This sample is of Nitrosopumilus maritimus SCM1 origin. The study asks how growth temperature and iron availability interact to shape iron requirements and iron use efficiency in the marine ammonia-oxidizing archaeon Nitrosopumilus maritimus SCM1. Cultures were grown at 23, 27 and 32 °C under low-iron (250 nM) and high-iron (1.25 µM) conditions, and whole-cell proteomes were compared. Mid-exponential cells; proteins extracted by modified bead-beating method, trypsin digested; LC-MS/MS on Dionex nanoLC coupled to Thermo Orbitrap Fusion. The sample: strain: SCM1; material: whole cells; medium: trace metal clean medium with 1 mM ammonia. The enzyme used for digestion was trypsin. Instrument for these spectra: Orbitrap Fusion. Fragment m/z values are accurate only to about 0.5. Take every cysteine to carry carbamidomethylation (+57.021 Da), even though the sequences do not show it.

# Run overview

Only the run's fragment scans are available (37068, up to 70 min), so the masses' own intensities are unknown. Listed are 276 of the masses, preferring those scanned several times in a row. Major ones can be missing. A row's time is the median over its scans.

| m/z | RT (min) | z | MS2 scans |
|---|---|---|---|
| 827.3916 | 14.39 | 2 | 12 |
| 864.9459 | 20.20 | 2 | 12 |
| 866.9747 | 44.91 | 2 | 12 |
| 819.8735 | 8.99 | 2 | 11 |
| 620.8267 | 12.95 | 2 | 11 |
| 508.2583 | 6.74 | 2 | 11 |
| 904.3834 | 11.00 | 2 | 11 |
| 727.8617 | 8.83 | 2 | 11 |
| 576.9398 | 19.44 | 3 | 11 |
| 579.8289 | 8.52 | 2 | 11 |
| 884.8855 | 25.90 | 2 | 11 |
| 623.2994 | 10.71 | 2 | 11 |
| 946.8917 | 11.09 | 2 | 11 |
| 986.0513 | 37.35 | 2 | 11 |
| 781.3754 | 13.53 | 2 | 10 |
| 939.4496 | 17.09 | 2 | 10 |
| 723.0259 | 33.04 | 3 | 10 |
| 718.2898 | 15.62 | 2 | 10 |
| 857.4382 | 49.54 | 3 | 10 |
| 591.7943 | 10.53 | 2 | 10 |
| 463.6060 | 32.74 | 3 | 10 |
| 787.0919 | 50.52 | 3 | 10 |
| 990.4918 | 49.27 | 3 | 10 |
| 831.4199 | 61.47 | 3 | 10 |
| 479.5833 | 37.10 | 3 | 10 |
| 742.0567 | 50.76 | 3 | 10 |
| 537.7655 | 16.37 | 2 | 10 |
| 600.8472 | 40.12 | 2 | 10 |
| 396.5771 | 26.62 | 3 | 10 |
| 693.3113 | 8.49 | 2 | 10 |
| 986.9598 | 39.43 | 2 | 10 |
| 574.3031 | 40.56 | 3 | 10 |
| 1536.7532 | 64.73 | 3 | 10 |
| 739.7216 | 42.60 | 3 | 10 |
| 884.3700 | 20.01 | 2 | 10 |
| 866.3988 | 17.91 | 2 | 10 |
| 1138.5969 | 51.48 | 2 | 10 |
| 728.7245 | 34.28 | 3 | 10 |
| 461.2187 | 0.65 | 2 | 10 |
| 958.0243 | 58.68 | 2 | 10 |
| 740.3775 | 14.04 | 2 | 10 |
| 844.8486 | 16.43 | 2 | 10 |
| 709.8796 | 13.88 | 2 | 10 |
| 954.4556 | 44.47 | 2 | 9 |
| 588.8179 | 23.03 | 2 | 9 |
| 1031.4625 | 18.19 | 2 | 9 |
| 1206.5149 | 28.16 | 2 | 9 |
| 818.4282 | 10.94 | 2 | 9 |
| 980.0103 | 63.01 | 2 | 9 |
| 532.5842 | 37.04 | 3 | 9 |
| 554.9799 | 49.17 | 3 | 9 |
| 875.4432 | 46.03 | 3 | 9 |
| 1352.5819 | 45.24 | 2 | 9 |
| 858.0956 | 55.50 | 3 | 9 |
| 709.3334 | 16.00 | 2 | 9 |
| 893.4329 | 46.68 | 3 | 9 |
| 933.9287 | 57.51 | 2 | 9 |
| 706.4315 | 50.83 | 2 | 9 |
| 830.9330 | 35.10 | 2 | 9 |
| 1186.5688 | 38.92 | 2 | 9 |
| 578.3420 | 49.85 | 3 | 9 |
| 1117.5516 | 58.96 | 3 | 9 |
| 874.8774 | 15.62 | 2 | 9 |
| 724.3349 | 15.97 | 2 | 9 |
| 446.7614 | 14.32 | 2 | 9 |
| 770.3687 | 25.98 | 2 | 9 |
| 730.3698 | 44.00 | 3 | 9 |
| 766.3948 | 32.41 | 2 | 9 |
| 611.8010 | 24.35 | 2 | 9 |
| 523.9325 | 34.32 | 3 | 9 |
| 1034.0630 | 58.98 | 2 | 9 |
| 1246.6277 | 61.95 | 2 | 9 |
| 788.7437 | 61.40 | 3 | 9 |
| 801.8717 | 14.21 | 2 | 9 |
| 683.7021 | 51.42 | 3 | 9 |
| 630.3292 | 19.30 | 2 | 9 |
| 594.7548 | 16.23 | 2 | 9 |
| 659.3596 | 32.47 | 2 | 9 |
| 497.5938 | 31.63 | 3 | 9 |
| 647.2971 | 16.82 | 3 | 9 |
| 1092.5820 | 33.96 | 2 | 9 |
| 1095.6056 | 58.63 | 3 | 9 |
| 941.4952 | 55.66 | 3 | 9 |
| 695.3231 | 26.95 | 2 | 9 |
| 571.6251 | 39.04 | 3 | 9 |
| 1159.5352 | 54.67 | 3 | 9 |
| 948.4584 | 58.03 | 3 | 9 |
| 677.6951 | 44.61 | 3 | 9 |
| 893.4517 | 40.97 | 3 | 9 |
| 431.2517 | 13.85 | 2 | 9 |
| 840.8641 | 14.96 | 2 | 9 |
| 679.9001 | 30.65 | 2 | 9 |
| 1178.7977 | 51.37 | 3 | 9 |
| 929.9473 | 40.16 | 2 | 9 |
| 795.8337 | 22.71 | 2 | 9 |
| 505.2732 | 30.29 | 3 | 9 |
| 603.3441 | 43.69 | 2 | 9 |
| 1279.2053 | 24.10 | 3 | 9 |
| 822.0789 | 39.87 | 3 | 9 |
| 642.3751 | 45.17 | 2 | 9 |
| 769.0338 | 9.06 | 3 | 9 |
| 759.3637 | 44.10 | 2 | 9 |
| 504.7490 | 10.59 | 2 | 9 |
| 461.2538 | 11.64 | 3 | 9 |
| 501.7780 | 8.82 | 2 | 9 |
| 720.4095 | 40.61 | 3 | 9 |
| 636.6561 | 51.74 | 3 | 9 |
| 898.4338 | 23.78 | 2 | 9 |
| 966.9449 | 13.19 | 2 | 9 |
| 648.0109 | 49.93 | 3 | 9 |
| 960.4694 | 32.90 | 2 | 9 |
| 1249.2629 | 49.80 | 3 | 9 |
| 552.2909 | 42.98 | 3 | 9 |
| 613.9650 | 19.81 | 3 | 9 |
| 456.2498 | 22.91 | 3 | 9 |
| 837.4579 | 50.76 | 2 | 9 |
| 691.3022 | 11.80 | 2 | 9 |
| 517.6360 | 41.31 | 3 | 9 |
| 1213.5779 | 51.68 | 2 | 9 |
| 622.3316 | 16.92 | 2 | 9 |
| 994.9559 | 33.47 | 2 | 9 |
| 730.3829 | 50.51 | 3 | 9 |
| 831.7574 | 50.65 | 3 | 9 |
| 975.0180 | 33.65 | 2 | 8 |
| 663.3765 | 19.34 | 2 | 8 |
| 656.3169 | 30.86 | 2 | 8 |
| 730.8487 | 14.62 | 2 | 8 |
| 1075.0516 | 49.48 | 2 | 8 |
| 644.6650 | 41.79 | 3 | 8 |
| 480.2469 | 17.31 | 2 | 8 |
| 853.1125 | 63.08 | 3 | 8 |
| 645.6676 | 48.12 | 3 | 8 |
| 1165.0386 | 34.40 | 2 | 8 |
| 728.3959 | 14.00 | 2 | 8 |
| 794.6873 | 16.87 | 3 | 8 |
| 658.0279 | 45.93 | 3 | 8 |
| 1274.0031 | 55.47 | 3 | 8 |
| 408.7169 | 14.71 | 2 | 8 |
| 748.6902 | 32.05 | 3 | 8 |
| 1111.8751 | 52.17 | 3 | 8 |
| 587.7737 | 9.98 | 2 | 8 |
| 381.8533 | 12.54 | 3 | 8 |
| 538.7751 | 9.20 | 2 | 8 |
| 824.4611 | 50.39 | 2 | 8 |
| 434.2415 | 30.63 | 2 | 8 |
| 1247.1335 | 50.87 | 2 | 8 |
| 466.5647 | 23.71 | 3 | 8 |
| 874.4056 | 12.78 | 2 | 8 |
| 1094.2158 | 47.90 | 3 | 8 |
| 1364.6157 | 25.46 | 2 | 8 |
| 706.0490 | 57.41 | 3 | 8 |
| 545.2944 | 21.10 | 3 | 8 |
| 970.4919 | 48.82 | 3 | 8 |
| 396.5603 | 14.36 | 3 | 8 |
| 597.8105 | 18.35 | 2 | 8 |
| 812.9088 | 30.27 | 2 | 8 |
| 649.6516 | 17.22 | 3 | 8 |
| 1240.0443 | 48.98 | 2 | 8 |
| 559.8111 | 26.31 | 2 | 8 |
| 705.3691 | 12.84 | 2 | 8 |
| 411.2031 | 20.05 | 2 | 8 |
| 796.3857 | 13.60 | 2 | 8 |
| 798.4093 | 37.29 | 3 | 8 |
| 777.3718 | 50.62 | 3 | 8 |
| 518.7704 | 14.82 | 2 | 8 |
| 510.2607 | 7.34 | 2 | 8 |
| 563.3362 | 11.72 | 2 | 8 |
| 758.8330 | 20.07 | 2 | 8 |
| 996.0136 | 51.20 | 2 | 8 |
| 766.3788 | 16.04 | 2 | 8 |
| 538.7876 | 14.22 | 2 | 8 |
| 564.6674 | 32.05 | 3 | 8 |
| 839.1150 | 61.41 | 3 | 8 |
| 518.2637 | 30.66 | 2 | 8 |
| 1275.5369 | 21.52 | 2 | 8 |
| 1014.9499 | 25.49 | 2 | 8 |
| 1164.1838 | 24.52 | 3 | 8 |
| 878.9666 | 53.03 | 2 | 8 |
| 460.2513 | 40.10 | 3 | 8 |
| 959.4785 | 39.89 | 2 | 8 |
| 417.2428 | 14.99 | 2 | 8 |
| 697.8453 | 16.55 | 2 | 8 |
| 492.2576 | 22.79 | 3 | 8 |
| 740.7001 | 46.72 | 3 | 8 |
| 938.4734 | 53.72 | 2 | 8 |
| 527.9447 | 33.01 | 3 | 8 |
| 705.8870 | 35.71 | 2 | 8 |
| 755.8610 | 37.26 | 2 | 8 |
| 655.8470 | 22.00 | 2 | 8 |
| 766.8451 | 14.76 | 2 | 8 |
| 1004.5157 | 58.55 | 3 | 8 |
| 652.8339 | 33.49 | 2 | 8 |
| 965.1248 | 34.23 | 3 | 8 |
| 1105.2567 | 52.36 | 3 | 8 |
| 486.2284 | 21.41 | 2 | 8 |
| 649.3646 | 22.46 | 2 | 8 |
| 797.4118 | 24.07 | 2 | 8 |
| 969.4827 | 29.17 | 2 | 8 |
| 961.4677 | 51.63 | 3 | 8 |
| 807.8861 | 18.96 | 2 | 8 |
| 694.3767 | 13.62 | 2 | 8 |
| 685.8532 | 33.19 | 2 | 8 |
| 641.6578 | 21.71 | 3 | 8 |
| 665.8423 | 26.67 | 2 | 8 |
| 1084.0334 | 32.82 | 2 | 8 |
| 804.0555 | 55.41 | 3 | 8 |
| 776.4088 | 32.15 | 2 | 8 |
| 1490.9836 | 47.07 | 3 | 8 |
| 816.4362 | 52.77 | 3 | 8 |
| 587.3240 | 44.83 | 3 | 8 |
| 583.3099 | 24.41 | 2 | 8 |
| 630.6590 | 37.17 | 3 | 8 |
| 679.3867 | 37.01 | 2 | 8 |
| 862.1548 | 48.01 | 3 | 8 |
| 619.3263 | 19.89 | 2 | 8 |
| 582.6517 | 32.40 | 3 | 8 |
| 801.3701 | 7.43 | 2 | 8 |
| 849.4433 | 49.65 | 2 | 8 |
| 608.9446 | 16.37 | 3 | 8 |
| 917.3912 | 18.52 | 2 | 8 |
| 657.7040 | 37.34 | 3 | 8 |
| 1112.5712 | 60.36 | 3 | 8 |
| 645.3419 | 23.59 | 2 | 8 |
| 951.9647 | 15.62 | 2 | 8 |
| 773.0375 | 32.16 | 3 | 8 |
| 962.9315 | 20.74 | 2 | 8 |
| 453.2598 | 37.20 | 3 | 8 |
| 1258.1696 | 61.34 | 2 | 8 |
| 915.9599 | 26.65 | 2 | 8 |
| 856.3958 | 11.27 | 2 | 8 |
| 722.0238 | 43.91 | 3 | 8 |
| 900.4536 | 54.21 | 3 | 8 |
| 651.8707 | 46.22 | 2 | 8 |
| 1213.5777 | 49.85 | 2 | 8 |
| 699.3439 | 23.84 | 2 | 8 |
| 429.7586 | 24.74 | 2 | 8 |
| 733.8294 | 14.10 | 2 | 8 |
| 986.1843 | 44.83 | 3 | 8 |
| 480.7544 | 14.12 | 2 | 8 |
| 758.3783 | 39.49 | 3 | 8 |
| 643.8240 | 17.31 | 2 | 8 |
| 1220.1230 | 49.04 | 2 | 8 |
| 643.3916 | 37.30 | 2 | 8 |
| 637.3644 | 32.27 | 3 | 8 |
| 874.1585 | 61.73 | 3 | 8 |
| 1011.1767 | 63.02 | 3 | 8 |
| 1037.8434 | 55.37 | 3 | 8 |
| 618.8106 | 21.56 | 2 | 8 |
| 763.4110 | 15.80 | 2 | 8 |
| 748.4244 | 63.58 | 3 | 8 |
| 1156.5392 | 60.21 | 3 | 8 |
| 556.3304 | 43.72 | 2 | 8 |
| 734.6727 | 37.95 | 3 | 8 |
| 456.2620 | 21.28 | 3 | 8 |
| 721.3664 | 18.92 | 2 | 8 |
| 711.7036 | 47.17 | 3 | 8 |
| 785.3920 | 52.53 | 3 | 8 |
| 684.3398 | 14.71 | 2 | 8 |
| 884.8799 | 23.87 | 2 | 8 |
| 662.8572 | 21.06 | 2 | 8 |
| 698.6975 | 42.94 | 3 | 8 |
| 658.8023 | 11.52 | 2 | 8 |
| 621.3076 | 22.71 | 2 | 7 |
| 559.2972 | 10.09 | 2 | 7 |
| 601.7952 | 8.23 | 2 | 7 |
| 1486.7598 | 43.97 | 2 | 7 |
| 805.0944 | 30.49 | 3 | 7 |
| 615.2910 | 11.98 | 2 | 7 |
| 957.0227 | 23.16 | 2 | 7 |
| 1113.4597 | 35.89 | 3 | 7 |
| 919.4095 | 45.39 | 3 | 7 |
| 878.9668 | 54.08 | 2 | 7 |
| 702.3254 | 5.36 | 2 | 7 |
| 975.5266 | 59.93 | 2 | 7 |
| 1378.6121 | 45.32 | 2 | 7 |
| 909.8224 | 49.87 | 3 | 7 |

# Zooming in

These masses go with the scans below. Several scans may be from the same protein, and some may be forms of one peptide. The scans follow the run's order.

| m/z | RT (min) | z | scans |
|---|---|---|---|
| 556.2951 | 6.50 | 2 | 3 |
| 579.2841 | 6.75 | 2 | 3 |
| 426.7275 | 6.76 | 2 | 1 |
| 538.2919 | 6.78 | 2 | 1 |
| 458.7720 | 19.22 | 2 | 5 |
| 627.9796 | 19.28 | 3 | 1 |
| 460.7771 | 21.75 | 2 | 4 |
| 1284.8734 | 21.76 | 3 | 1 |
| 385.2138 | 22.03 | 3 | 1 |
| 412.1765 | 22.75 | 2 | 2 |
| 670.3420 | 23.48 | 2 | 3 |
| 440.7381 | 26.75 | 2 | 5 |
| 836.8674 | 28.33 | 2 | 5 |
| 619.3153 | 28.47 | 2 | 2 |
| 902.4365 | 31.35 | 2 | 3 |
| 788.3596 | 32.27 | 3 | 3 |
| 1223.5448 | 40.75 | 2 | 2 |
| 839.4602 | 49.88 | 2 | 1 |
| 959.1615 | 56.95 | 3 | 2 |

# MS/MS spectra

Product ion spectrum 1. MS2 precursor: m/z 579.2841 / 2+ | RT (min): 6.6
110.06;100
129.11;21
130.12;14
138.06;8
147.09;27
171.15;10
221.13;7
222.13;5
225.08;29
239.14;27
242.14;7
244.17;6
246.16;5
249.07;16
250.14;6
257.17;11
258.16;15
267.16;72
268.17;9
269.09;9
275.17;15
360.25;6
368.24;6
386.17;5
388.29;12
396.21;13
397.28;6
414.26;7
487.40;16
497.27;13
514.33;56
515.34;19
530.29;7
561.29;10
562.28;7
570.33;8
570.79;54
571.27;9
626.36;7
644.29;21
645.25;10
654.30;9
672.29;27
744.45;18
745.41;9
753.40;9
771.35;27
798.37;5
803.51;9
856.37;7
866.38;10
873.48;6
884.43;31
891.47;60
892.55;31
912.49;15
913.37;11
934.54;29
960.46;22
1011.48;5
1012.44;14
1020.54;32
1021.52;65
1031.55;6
Likeliest peptide: HEFTEPGNVK (prob. 0.99)
Ions assigned: 147.09 = y1; 246.16 = y2; 360.25 = y3; 514.33 = y5; 744.45 = y7; 891.47 = y8; 1020.54 = y9; 267.16 = b2; 414.26 = b3; 644.29 = b5; 798.37 = b7; 912.49 = b8; 1011.48 = b9; 129.11 = y1-H2O; 873.48 = y8-H2O; 249.07 = b2-H2O; 396.21 = b3-H2O; 239.14 = a2; 386.17 = a3; 497.27 = b4-H2O or y5-NH3; 570.33 = prec-H2O++; 645.25 = b5 13C; 745.41 = y7 13C; 892.55 = y8 13C; 913.37 = b8 13C

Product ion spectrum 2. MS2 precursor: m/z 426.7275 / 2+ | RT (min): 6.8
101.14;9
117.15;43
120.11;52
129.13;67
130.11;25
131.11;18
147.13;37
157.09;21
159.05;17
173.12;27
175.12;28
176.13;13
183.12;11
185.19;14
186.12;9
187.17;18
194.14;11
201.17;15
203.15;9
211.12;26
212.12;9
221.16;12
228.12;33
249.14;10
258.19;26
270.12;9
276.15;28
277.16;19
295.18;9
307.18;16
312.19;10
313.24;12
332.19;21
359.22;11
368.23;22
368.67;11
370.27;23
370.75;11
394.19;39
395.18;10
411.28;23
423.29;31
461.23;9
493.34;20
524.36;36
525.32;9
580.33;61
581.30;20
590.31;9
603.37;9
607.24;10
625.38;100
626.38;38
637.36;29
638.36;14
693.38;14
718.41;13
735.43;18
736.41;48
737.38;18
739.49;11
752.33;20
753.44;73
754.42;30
Likeliest peptide: VQTTFEK (prob. 0.99)
Ions assigned: 147.13 = y1; 276.15 = y2; 423.29 = y3; 524.36 = y4; 625.38 = y5; 313.24 = y5++; 753.44 = y6; 228.12 = b2; 129.13 = y1-H2O; 258.19 = y2-H2O; 735.43 = y6-H2O; 211.12 = b2-NH3; 312.19 = b3-NH3; 120.11 = immonium F; 525.32 = y4 13C; 626.38 = y5 13C; 754.42 = y6 13C

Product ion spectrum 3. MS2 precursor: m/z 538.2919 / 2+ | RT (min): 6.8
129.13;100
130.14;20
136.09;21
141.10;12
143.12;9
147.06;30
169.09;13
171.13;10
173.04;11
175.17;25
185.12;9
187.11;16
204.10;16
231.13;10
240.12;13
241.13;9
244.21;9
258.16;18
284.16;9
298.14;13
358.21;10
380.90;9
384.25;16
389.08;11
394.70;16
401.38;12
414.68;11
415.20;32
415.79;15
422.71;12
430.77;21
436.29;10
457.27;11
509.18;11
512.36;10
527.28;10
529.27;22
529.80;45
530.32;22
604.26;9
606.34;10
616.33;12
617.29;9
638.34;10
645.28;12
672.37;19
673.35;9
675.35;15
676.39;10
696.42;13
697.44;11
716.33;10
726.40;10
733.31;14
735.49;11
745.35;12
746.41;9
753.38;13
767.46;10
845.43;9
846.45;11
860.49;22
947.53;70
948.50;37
Likeliest peptide: KSNTEDIIR (prob. 0.98)
Ions assigned: 175.17 = y1; 401.38 = y3; 645.28 = y5; 746.41 = y6; 860.49 = y7; 430.77 = y7++; 947.53 = y8; 675.35 = b6; 384.25 = y3-NH3; 529.27 = prec-H2O++; 948.50 = y8 13C

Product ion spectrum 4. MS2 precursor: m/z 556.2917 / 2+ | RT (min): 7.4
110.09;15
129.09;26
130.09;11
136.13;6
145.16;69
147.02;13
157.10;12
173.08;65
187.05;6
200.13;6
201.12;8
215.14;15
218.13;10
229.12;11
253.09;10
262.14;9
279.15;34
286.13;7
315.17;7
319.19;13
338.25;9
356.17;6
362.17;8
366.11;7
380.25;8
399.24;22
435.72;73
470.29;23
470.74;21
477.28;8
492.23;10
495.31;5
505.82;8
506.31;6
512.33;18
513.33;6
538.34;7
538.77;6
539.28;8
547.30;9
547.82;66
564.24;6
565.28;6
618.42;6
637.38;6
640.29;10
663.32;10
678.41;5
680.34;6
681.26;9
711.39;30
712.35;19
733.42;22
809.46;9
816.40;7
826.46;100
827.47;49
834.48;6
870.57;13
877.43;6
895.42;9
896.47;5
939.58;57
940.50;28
Likeliest peptide: TAIDAQLHDK (prob. 0.99)
Ions assigned: 147.02 = y1; 262.14 = y2; 399.24 = y3; 512.33 = y4; 640.29 = y5; 711.39 = y6; 356.17 = y6++; 826.46 = y7; 939.58 = y8; 470.29 = y8++; 505.82 = y9++; 173.08 = b2; 286.13 = b3; 129.09 = y1-H2O; 495.31 = y4-NH3; 809.46 = y7-NH3; 145.16 = a2; 547.30 = prec-H2O++; 110.09 = immonium H; 513.33 = y4 13C; 827.47 = y7 13C; 940.50 = y8 13C

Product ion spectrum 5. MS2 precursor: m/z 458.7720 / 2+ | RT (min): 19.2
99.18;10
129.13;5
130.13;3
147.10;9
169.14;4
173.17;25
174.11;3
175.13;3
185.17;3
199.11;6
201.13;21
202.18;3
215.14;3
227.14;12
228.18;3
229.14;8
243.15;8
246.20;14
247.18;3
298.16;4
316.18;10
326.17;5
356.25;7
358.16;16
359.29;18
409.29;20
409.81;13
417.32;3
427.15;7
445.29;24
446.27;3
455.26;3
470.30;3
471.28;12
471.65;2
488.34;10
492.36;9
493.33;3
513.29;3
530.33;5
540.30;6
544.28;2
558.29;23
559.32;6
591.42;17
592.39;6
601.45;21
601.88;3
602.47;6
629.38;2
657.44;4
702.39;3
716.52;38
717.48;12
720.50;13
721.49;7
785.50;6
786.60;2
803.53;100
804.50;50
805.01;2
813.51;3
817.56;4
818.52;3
Likeliest peptide: ISDIELVK (prob. 0.99)
Ions assigned: 147.10 = y1; 246.20 = y2; 359.29 = y3; 488.34 = y4; 601.45 = y5; 716.52 = y6; 803.53 = y7; 201.13 = b2; 316.18 = b3; 558.29 = b5; 129.13 = y1-H2O; 229.14 = y2-NH3; 470.30 = y4-H2O; 471.28 = y4-NH3; 785.50 = y7-H2O; 298.16 = b3-H2O; 540.30 = b5-H2O; 173.17 = a2; 530.33 = a5; 559.32 = b5 13C; 717.48 = y6 13C; 786.60 = y7-H2O 13C; 804.50 = y7 13C

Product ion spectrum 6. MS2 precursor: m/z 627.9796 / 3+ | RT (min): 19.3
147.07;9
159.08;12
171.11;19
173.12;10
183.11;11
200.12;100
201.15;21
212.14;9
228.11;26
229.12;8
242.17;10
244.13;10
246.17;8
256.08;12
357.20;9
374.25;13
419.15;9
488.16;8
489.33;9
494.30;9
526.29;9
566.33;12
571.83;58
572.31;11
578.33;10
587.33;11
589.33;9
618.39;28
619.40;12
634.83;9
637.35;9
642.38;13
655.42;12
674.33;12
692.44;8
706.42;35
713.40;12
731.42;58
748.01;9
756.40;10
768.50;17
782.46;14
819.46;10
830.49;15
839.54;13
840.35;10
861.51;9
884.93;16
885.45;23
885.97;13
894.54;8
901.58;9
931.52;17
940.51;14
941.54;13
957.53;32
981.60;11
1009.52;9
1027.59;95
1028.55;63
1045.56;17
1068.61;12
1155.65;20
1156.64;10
Likeliest peptide: IGAEQDISSSYIEDARK (prob. 0.99)
Ions assigned: 147.07 = y1; 374.25 = y3; 489.33 = y4; 618.39 = y5; 731.42 = y6; 894.54 = y7; 981.60 = y8; 1068.61 = y9; 1155.65 = y10; 578.33 = y10++; 634.83 = y11++; 692.44 = y12++; 756.40 = y13++; 884.93 = y16++; 171.11 = b2; 242.17 = b3; 901.58 = b9; 713.40 = y6-H2O; 357.20 = y3-NH3 or y9+++; 619.40 = y5 13C; 1156.64 = y10 13C

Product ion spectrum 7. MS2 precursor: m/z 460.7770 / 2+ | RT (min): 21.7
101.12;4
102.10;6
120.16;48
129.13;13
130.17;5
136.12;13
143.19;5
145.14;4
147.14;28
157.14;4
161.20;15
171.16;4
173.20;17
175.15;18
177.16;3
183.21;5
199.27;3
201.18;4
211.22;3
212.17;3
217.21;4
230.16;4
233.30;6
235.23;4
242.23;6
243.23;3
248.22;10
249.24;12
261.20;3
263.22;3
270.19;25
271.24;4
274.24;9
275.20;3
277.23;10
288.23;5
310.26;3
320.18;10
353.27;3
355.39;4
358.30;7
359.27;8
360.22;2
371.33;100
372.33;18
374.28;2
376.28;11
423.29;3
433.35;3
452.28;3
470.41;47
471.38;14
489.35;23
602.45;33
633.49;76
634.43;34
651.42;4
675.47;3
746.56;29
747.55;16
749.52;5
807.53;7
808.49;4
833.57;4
Likeliest peptide: LGVVEIYK (prob. 0.99)
Ions assigned: 147.14 = y1; 310.26 = y2; 423.29 = y3; 651.42 = y5; 807.53 = y7; 171.16 = b2; 270.19 = b3; 129.13 = y1-H2O; 143.19 = a2; 242.23 = a3; 136.12 = immonium Y; 808.49 = y7 13C

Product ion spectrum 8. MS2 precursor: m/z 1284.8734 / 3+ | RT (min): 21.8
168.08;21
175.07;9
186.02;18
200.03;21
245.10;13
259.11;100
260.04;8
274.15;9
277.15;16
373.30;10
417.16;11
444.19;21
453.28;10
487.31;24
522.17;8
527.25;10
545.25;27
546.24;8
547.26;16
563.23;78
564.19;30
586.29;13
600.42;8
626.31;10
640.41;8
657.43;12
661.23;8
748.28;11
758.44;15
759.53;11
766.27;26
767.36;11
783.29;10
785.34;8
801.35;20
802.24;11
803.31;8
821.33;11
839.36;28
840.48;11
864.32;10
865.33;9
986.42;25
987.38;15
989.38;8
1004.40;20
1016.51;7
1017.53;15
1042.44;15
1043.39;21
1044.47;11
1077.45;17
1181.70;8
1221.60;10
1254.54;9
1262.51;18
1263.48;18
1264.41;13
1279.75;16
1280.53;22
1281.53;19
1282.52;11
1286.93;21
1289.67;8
Likeliest peptide: no peptide assigned

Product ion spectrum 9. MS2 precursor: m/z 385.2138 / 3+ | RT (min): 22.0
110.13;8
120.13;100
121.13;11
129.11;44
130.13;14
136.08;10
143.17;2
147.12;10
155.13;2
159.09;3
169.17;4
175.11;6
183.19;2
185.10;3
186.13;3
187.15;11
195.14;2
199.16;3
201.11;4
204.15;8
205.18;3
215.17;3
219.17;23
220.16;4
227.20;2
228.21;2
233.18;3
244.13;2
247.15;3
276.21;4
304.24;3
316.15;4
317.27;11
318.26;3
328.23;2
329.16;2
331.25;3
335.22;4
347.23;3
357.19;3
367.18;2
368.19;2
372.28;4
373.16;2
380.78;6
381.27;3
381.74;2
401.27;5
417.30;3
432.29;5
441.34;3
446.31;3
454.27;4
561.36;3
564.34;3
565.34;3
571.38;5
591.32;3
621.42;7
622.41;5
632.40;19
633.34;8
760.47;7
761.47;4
Likeliest peptide: FVFKAEDLGK (prob. 0.99)
Ions assigned: 147.12 = y1; 204.15 = y2; 317.27 = y3; 432.29 = y4; 561.36 = y5; 632.40 = y6; 760.47 = y7; 380.78 = y7++; 454.27 = y8++; 247.15 = b2; 129.11 = y1-H2O; 186.13 = y2-H2O; 187.15 = y2-NH3; 219.17 = a2; 120.13 = immonium F; 633.34 = y6 13C; 761.47 = y7 13C

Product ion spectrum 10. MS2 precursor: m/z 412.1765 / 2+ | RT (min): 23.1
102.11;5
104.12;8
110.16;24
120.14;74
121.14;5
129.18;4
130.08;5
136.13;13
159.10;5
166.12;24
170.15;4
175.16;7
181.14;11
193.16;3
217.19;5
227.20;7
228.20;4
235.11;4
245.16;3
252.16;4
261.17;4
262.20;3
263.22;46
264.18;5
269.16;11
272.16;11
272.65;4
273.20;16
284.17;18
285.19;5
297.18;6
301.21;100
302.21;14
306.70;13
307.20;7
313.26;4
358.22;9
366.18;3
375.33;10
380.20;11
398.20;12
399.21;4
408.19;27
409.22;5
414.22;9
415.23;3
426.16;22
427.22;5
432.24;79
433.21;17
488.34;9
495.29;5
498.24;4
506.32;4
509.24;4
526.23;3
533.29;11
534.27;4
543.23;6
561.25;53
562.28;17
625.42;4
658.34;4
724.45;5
Likeliest peptide: no confident match

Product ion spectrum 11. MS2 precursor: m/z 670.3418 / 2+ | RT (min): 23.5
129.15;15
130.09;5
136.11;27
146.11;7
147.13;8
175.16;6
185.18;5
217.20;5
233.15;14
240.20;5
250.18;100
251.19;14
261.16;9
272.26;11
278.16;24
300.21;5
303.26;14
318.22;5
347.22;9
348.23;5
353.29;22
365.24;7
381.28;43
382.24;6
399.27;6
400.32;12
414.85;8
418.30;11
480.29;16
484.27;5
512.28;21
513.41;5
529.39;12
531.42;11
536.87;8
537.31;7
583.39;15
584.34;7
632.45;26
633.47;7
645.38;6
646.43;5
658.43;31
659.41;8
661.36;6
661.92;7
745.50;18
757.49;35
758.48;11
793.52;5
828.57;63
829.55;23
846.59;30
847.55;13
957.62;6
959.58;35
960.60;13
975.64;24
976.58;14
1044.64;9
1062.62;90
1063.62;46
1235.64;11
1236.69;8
Likeliest peptide: NYSETITLDGVK (prob. 0.99)
Ions assigned: 147.13 = y1; 303.26 = y3; 418.30 = y4; 531.42 = y5; 632.45 = y6; 745.50 = y7; 846.59 = y8; 975.64 = y9; 1062.62 = y10; 278.16 = b2; 365.24 = b3; 129.15 = y1-H2O; 400.32 = y4-H2O; 828.57 = y8-H2O; 414.85 = y8-H2O++; 957.62 = y9-H2O; 1044.64 = y10-H2O; 261.16 = b2-NH3; 347.22 = b3-H2O; 250.18 = a2; 661.36 = prec-H2O++; 136.11 = immonium Y; 633.47 = y6 13C; 847.55 = y8 13C; 976.58 = y9 13C; 1063.62 = y10 13C

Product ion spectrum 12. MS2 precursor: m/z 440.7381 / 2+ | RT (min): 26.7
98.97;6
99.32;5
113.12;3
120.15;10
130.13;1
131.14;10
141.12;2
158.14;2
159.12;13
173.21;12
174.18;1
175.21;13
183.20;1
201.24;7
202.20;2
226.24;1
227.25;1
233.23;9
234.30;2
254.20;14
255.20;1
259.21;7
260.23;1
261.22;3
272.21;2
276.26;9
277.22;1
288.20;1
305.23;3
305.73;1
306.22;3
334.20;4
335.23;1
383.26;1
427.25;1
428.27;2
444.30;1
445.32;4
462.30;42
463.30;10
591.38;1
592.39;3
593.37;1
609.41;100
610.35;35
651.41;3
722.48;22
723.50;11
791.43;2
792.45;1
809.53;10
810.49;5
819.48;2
Likeliest peptide: ASIFWTR (prob. 0.99)
Ions assigned: 175.21 = y1; 276.26 = y2; 462.30 = y3; 609.41 = y4; 305.23 = y4++; 722.48 = y5; 809.53 = y6; 259.21 = y2-NH3; 445.32 = y3-NH3; 592.39 = y4-NH3; 141.12 = b2-H2O; 254.20 = b3-H2O; 131.14 = a2; 120.15 = immonium F; 463.30 = y3 13C; 593.37 = y4-NH3 13C; 610.35 = y4 13C; 723.50 = y5 13C; 810.49 = y6 13C

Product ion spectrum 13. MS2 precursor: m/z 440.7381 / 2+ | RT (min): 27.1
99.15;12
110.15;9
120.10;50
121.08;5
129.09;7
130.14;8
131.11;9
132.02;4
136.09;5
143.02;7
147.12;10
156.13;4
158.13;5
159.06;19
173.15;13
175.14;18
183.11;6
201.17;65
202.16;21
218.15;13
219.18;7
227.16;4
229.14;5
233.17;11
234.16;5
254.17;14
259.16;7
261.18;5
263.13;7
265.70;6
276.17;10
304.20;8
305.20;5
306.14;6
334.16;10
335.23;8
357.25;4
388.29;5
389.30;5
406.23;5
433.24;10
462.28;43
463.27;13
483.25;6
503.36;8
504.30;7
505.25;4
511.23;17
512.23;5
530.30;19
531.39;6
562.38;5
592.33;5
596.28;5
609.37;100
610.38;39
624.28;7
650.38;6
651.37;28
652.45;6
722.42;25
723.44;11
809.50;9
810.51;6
Same precursor as scan 12 and at about the same time. Recurring here: that scan's y1, y2, y3, y4, y5 and y6.
Likeliest peptide: ASIFWTR (prob. 0.99)
Ions assigned: 175.14 = y1; 276.17 = y2; 462.28 = y3; 609.37 = y4; 722.42 = y5; 809.50 = y6; 158.13 = y1-NH3; 259.16 = y2-NH3; 592.33 = y4-NH3; 254.17 = b3-H2O; 131.11 = a2; 120.10 = immonium F; 463.27 = y3 13C; 610.38 = y4 13C; 723.44 = y5 13C

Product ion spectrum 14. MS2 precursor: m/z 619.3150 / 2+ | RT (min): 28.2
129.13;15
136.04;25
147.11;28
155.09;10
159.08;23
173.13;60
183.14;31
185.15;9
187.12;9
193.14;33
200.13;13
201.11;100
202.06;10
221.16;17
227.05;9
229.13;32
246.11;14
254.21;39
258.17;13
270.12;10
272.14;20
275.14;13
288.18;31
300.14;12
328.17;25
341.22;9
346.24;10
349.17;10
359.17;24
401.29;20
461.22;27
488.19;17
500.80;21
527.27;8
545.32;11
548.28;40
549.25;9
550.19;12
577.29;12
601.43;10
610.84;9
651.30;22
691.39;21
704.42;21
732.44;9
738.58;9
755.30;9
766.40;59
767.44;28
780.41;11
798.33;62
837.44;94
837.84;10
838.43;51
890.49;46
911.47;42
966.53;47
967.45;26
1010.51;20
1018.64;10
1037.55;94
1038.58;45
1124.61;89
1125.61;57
Likeliest peptide: ISAEAFASWQK (prob. 0.99)
Ions assigned: 147.11 = y1; 275.14 = y2; 461.22 = y3; 548.28 = y4; 766.40 = y6; 837.44 = y7; 966.53 = y8; 1037.55 = y9; 1124.61 = y10; 201.11 = b2; 272.14 = b3; 401.29 = b4; 129.13 = y1-H2O; 258.17 = y2-NH3; 183.14 = b2-H2O; 254.21 = b3-H2O; 173.13 = a2; 159.08 = immonium W; 549.25 = y4 13C; 767.44 = y6 13C; 967.45 = y8 13C; 1038.58 = y9 13C; 1125.61 = y10 13C

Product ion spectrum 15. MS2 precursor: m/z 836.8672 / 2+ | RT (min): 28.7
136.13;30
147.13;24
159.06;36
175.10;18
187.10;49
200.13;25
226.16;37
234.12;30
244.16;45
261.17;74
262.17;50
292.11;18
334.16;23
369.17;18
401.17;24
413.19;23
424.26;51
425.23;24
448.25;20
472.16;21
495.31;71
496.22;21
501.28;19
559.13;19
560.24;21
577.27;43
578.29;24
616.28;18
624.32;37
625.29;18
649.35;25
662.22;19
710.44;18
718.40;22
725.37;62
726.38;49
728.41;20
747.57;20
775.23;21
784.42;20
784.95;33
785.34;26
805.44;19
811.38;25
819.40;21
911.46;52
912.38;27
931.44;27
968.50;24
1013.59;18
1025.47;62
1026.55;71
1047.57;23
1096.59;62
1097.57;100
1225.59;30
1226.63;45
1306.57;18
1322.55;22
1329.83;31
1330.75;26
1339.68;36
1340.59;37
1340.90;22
Likeliest peptide: DAFNEANWTEAYNK (prob. 0.99)
Ions assigned: 147.13 = y1; 261.17 = y2; 424.26 = y3; 495.31 = y4; 624.32 = y5; 725.37 = y6; 911.46 = y7; 1025.47 = y8; 1096.59 = y9; 1225.59 = y10; 1339.68 = y11; 187.10 = b2; 334.16 = b3; 448.25 = b4; 577.27 = b5; 244.16 = y2-NH3; 560.24 = b5-NH3; 931.44 = b8-NH3; 136.13 = immonium Y; 496.22 = y4 13C; 625.29 = y5 13C; 912.38 = y7 13C; 1340.59 = y11 13C

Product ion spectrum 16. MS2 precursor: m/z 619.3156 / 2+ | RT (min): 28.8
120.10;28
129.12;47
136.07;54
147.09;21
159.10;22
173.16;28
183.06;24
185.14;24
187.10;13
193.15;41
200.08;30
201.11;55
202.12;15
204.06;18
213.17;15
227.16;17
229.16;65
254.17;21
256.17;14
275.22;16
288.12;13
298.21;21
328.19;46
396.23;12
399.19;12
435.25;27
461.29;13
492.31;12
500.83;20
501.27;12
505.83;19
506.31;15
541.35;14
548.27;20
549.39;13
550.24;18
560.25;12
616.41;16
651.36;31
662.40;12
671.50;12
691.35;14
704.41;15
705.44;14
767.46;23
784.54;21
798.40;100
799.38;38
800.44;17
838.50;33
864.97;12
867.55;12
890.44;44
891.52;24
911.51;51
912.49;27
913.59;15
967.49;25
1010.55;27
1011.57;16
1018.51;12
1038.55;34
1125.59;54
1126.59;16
Same precursor as scan 14. The peaks in common include scan 14's b2, y1, y2, y3 and y4.
Likeliest peptide: ISAEAFASWQK (prob. 0.90)
Ions assigned: 147.09 = y1; 275.22 = y2; 461.29 = y3; 548.27 = y4; 201.11 = b2; 129.12 = y1-H2O; 183.06 = b2-H2O; 254.17 = b3-H2O; 173.16 = a2; 120.10 = immonium F; 159.10 = immonium W

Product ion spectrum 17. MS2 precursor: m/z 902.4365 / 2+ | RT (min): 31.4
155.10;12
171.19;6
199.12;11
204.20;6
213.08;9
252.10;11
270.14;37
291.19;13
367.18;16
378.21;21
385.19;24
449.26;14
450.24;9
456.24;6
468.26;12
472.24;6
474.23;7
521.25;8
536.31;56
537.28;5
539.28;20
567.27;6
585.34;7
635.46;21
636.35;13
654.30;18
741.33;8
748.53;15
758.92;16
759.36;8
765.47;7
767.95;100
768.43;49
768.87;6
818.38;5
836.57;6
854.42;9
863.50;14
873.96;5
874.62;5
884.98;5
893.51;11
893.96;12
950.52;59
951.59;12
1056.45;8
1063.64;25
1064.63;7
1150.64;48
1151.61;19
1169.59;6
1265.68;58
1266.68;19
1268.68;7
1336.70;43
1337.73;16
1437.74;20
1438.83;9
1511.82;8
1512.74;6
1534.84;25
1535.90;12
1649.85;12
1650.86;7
Likeliest peptide: GPDPTADSLSDLVSASSGK (prob. 0.99)
Ions assigned: 204.20 = y2; 291.19 = y3; 378.21 = y4; 449.26 = y5; 536.31 = y6; 635.46 = y7; 748.53 = y8; 863.50 = y9; 950.52 = y10; 1063.64 = y11; 1150.64 = y12; 1265.68 = y13; 1336.70 = y14; 1437.74 = y15; 1534.84 = y16; 767.95 = y16++; 1649.85 = y17; 873.96 = y18++; 155.10 = b2; 270.14 = b3; 367.18 = b4; 468.26 = b5; 539.28 = b6; 654.30 = b7; 741.33 = b8; 854.42 = b9; 1056.45 = b11; 1169.59 = b12; 1268.68 = b13; 758.92 = y16-H2O++; 252.10 = b3-H2O; 521.25 = b6-H2O; 893.51 = prec-H2O++; 537.28 = y6 13C; 951.59 = y10 13C; 1064.63 = y11 13C; 1266.68 = y13 13C; 1337.73 = y14 13C; 1438.83 = y15 13C; 1535.90 = y16 13C; 1650.86 = y17 13C

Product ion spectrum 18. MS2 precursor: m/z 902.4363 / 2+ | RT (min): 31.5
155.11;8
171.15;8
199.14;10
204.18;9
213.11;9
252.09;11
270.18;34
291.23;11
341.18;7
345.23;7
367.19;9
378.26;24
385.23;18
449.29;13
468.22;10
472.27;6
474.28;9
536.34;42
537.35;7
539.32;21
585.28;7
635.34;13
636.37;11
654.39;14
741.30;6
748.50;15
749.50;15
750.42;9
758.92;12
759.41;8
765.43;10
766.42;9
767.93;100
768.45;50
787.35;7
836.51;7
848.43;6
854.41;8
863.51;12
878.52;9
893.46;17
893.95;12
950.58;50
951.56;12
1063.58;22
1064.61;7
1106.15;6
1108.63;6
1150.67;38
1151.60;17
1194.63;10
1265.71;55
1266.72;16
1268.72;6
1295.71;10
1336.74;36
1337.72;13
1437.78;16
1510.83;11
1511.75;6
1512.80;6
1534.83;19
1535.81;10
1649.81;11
The same precursor as scan 17 and at about the same time. Shared peaks include that scan's y11, y12, y13, y14, y15, y16, y16++ and y17.
Likeliest peptide: GPDPTADSLSDLVSASSGK (prob. 0.99)
Ions assigned: 204.18 = y2; 291.23 = y3; 378.26 = y4; 449.29 = y5; 536.34 = y6; 635.34 = y7; 748.50 = y8; 863.51 = y9; 950.58 = y10; 1063.58 = y11; 1150.67 = y12; 1265.71 = y13; 1336.74 = y14; 1437.78 = y15; 1534.83 = y16; 767.93 = y16++; 1649.81 = y17; 155.11 = b2; 270.18 = b3; 367.19 = b4; 468.22 = b5; 539.32 = b6; 654.39 = b7; 741.30 = b8; 854.41 = b9; 1268.72 = b13; 758.92 = y16-H2O++; 252.09 = b3-H2O; 836.51 = b9-H2O; 893.46 = prec-H2O++; 537.35 = y6 13C; 951.56 = y10 13C; 1064.61 = y11 13C; 1266.72 = y13 13C; 1535.81 = y16 13C

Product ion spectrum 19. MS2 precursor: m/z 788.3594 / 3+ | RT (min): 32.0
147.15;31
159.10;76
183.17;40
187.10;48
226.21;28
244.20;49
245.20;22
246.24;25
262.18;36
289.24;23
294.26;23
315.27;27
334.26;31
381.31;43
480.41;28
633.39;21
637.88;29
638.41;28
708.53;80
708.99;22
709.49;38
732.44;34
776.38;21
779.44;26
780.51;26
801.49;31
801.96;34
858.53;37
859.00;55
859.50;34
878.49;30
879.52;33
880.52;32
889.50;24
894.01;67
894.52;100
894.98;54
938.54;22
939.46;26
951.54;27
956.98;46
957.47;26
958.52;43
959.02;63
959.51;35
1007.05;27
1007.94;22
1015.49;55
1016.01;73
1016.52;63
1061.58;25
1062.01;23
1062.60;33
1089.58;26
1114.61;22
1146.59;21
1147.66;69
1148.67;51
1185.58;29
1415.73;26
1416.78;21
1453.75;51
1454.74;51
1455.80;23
Against scan 15, the neutral mass is about 690.34 Da heavier. Shared peaks include scan 15's b2, b3 and y1. Shifted by that mass: scan 15's y2 to 951.54 (y8 here), y3 to 1114.61 (y9 here), y4 to 1185.58 (y10 here), y6 to 1415.73 (y12 here).
Likeliest peptide: DAFNEANWTEAYNKNDVSFK (prob. 0.99)
Ions assigned: 147.15 = y1; 294.26 = y2; 381.31 = y3; 480.41 = y4; 951.54 = y8; 1114.61 = y9; 1185.58 = y10; 1415.73 = y12; 708.53 = y12++; 801.49 = y13++; 858.53 = y14++; 894.01 = y15++; 958.52 = y16++; 1015.49 = y17++; 187.10 = b2; 334.26 = b3; 289.24 = b5++ or y5-H2O++; 159.10 = immonium W; 1416.78 = y12 13C

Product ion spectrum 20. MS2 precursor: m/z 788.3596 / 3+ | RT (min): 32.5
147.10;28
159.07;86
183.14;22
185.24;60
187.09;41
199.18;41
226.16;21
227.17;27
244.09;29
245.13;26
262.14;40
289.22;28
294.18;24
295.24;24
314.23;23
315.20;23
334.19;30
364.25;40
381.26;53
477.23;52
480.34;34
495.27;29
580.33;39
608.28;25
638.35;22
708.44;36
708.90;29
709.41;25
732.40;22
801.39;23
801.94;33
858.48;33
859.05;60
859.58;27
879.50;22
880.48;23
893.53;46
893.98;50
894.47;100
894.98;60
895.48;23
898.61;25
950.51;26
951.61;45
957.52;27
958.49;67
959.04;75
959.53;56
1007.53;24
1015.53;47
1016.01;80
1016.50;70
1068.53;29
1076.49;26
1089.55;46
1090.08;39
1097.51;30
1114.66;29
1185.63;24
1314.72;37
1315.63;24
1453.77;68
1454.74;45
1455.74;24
Same precursor as scan 19 and at about the same time. The peaks in common include scan 19's y9, y10, y12++, y13++, y14++, y15++, y16++ and y17++.
Likeliest peptide: DAFNEANWTEAYNKNDVSFK (prob. 0.99)
Ions assigned: 147.10 = y1; 294.18 = y2; 381.26 = y3; 480.34 = y4; 951.61 = y8; 1114.66 = y9; 1185.63 = y10; 1314.72 = y11; 708.44 = y12++; 801.39 = y13++; 858.48 = y14++; 893.98 = y15++; 958.49 = y16++; 1015.53 = y17++; 187.09 = b2; 334.19 = b3; 289.22 = b5++ or y5-H2O++; 159.07 = immonium W; 1315.63 = y11 13C

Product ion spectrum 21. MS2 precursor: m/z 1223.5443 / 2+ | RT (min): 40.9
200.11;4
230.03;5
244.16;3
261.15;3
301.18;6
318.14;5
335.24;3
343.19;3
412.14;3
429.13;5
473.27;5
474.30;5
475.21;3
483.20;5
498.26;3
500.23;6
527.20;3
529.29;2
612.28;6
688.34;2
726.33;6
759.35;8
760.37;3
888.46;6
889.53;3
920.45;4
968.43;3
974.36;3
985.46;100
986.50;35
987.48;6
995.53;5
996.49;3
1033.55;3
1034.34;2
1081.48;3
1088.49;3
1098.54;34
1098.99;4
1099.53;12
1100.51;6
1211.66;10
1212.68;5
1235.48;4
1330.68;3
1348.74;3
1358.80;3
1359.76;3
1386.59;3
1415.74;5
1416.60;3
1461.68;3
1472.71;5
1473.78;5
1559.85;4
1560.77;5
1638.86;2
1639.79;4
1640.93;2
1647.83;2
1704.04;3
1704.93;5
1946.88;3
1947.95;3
Likeliest peptide: DNAQAGGEGSSGGFILPEFNYCR (prob. 0.99)
Ions assigned: 335.24 = y2; 498.26 = y3; 612.28 = y4; 759.35 = y5; 888.46 = y6; 985.46 = y7; 1098.54 = y8; 1211.66 = y9; 1358.80 = y10; 1415.74 = y11; 1472.71 = y12; 1559.85 = y13; 1946.88 = y18; 230.03 = b2; 301.18 = b3; 429.13 = b4; 500.23 = b5; 974.36 = b11; 1088.49 = b13; 1235.48 = b14; 1348.74 = b15; 1461.68 = b16; 318.14 = y2-NH3; 968.43 = y7-NH3; 1081.48 = y8-NH3; 412.14 = b4-NH3; 483.20 = b5-NH3; 726.33 = b8-NH3; 1330.68 = b15-H2O; 529.29 = a6; 760.37 = y5 13C; 889.53 = y6 13C; 986.50 = y7 13C; 1212.68 = y9 13C; 1359.76 = y10 13C; 1416.60 = y11 13C; 1473.78 = y12 13C; 1560.77 = y13 13C; 1947.95 = y18 13C

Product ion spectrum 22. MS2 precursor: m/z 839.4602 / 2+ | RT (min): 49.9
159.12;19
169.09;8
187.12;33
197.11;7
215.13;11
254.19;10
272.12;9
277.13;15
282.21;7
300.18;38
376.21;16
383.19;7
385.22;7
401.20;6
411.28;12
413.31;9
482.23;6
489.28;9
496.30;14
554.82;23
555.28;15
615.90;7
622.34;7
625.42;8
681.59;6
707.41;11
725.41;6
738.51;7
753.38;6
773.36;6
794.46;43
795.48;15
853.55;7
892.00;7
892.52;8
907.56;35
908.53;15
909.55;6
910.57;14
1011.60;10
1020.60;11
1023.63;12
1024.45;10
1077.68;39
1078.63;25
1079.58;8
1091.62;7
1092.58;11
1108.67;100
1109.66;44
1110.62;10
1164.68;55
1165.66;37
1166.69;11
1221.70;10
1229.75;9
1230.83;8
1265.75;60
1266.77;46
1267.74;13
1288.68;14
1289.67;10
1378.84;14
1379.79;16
Likeliest peptide: EGILTSGLISSMLGTAK (prob. 0.99)
Ions assigned: 376.21 = y4; 489.28 = y5; 707.41 = y7; 794.46 = y8; 907.56 = y9; 1020.60 = y10; 1077.68 = y11; 1164.68 = y12; 1265.75 = y13; 1378.84 = y14; 187.12 = b2; 300.18 = b3; 413.31 = b4; 169.09 = b2-H2O; 282.21 = b3-H2O; 496.30 = b5-H2O; 753.38 = b8-H2O; 159.12 = a2; 272.12 = a3; 385.22 = a4; 795.48 = y8 13C; 908.53 = y9 13C; 1078.63 = y11 13C; 1165.66 = y12 13C; 1266.77 = y13 13C

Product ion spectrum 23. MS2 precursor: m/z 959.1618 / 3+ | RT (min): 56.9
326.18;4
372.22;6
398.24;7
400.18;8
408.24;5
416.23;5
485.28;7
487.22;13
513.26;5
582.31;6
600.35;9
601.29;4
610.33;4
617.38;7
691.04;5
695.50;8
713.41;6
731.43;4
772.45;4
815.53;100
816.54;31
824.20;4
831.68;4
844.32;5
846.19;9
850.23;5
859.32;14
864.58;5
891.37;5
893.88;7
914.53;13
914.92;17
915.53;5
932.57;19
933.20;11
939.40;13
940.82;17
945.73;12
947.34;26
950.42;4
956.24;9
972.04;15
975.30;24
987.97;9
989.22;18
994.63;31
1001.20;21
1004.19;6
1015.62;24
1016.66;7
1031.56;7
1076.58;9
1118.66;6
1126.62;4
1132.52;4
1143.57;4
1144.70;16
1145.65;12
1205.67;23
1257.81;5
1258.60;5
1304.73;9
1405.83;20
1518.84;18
Likeliest peptide: DAASAALMQNGIDVFNLETVPTPVVFR (prob. 0.99)
Ions assigned: 617.38 = y5; 815.53 = y7; 408.24 = y7++; 914.53 = y8; 1015.62 = y9; 1144.70 = y10; 1257.81 = y11; 1518.84 = y13; 416.23 = b5; 487.22 = b6; 600.35 = b7; 731.43 = b8; 859.32 = b9; 1143.57 = b12; 1258.60 = b13; 398.24 = b5-H2O; 582.31 = b7-H2O; 713.41 = b8-H2O; 601.29 = b7 13C; 816.54 = y7 13C; 1016.66 = y9 13C; 1145.65 = y10 13C

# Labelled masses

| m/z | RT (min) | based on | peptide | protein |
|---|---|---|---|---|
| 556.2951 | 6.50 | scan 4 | TAIDAQLHDK | Phosphoglucomutase/phosphomannomutase alpha/beta/alpha domain I (A9A3T1) |
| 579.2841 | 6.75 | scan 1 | HEFTEPGNVK | Uncharacterized protein (A9A3V4) |
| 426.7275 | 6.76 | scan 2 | VQTTFEK | Phosphoglucomutase/phosphomannomutase alpha/beta/alpha domain I (A9A3T1) |
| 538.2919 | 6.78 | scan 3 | KSNTEDIIR | Phosphoglucomutase/phosphomannomutase alpha/beta/alpha domain I (A9A3T1) |
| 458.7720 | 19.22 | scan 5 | ISDIELVK | Uncharacterized protein (A9A3V4) |
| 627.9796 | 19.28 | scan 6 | IGAEQDISSSYIEDARK | Phosphoglucomutase/phosphomannomutase alpha/beta/alpha domain I (A9A3T1) |
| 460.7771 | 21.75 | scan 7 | LGVVEIYK | Uncharacterized protein (A9A525) |
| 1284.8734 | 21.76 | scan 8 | not assigned | - |
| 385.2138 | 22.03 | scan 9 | FVFKAEDLGK | Uncharacterized protein (A9A3V4) |
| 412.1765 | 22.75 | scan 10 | not assigned | - |
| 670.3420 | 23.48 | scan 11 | NYSETITLDGVK | Phosphoglucomutase/phosphomannomutase alpha/beta/alpha domain I (A9A3T1) |
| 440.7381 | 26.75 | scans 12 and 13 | ASIFWTR | Uncharacterized protein (A9A3V4) |
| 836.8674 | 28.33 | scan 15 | DAFNEANWTEAYNK | Uncharacterized protein (A9A3V4) |
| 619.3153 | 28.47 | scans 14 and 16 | ISAEAFASWQK | Uncharacterized protein (A9A3V4) |
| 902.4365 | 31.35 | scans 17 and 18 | GPDPTADSLSDLVSASSGK | Phosphoglucomutase/phosphomannomutase alpha/beta/alpha domain I (A9A3T1) |
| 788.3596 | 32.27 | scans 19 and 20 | DAFNEANWTEAYNKNDVSFK | Uncharacterized protein (A9A3V4) |
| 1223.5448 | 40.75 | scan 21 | DNAQAGGEGSSGGFILPEFNYCR | Phosphoglucomutase/phosphomannomutase alpha/beta/alpha domain I (A9A3T1) |
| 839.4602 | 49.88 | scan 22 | EGILTSGLISSMLGTAK | Phosphoglucomutase/phosphomannomutase alpha/beta/alpha domain I (A9A3T1) |
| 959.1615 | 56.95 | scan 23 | DAASAALMQNGIDVFNLETVPTPVVFR | Phosphoglucomutase/phosphomannomutase alpha/beta/alpha domain I (A9A3T1) |

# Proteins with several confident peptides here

- Scans 1, 5, 9, 12, 13, 14, 15, 16, 19 and 20: 7 peptides of Uncharacterized protein (Nmar_1758, A9A3V4). These scans cover residues 6-13, 38-57, 84-90, 133-142 and 147-167 of its 178 residues.
- Scans 2, 3, 4, 6, 11, 17, 18, 21, 22 and 23: 9 peptides of Phosphoglucomutase/phosphomannomutase alpha/beta/alpha domain I (Nmar_1447, A9A3T1). These scans cover residues 52-78, 129-145, 193-211, 292-331, 349-358, 363-381 and 394-402 of its 432 residues.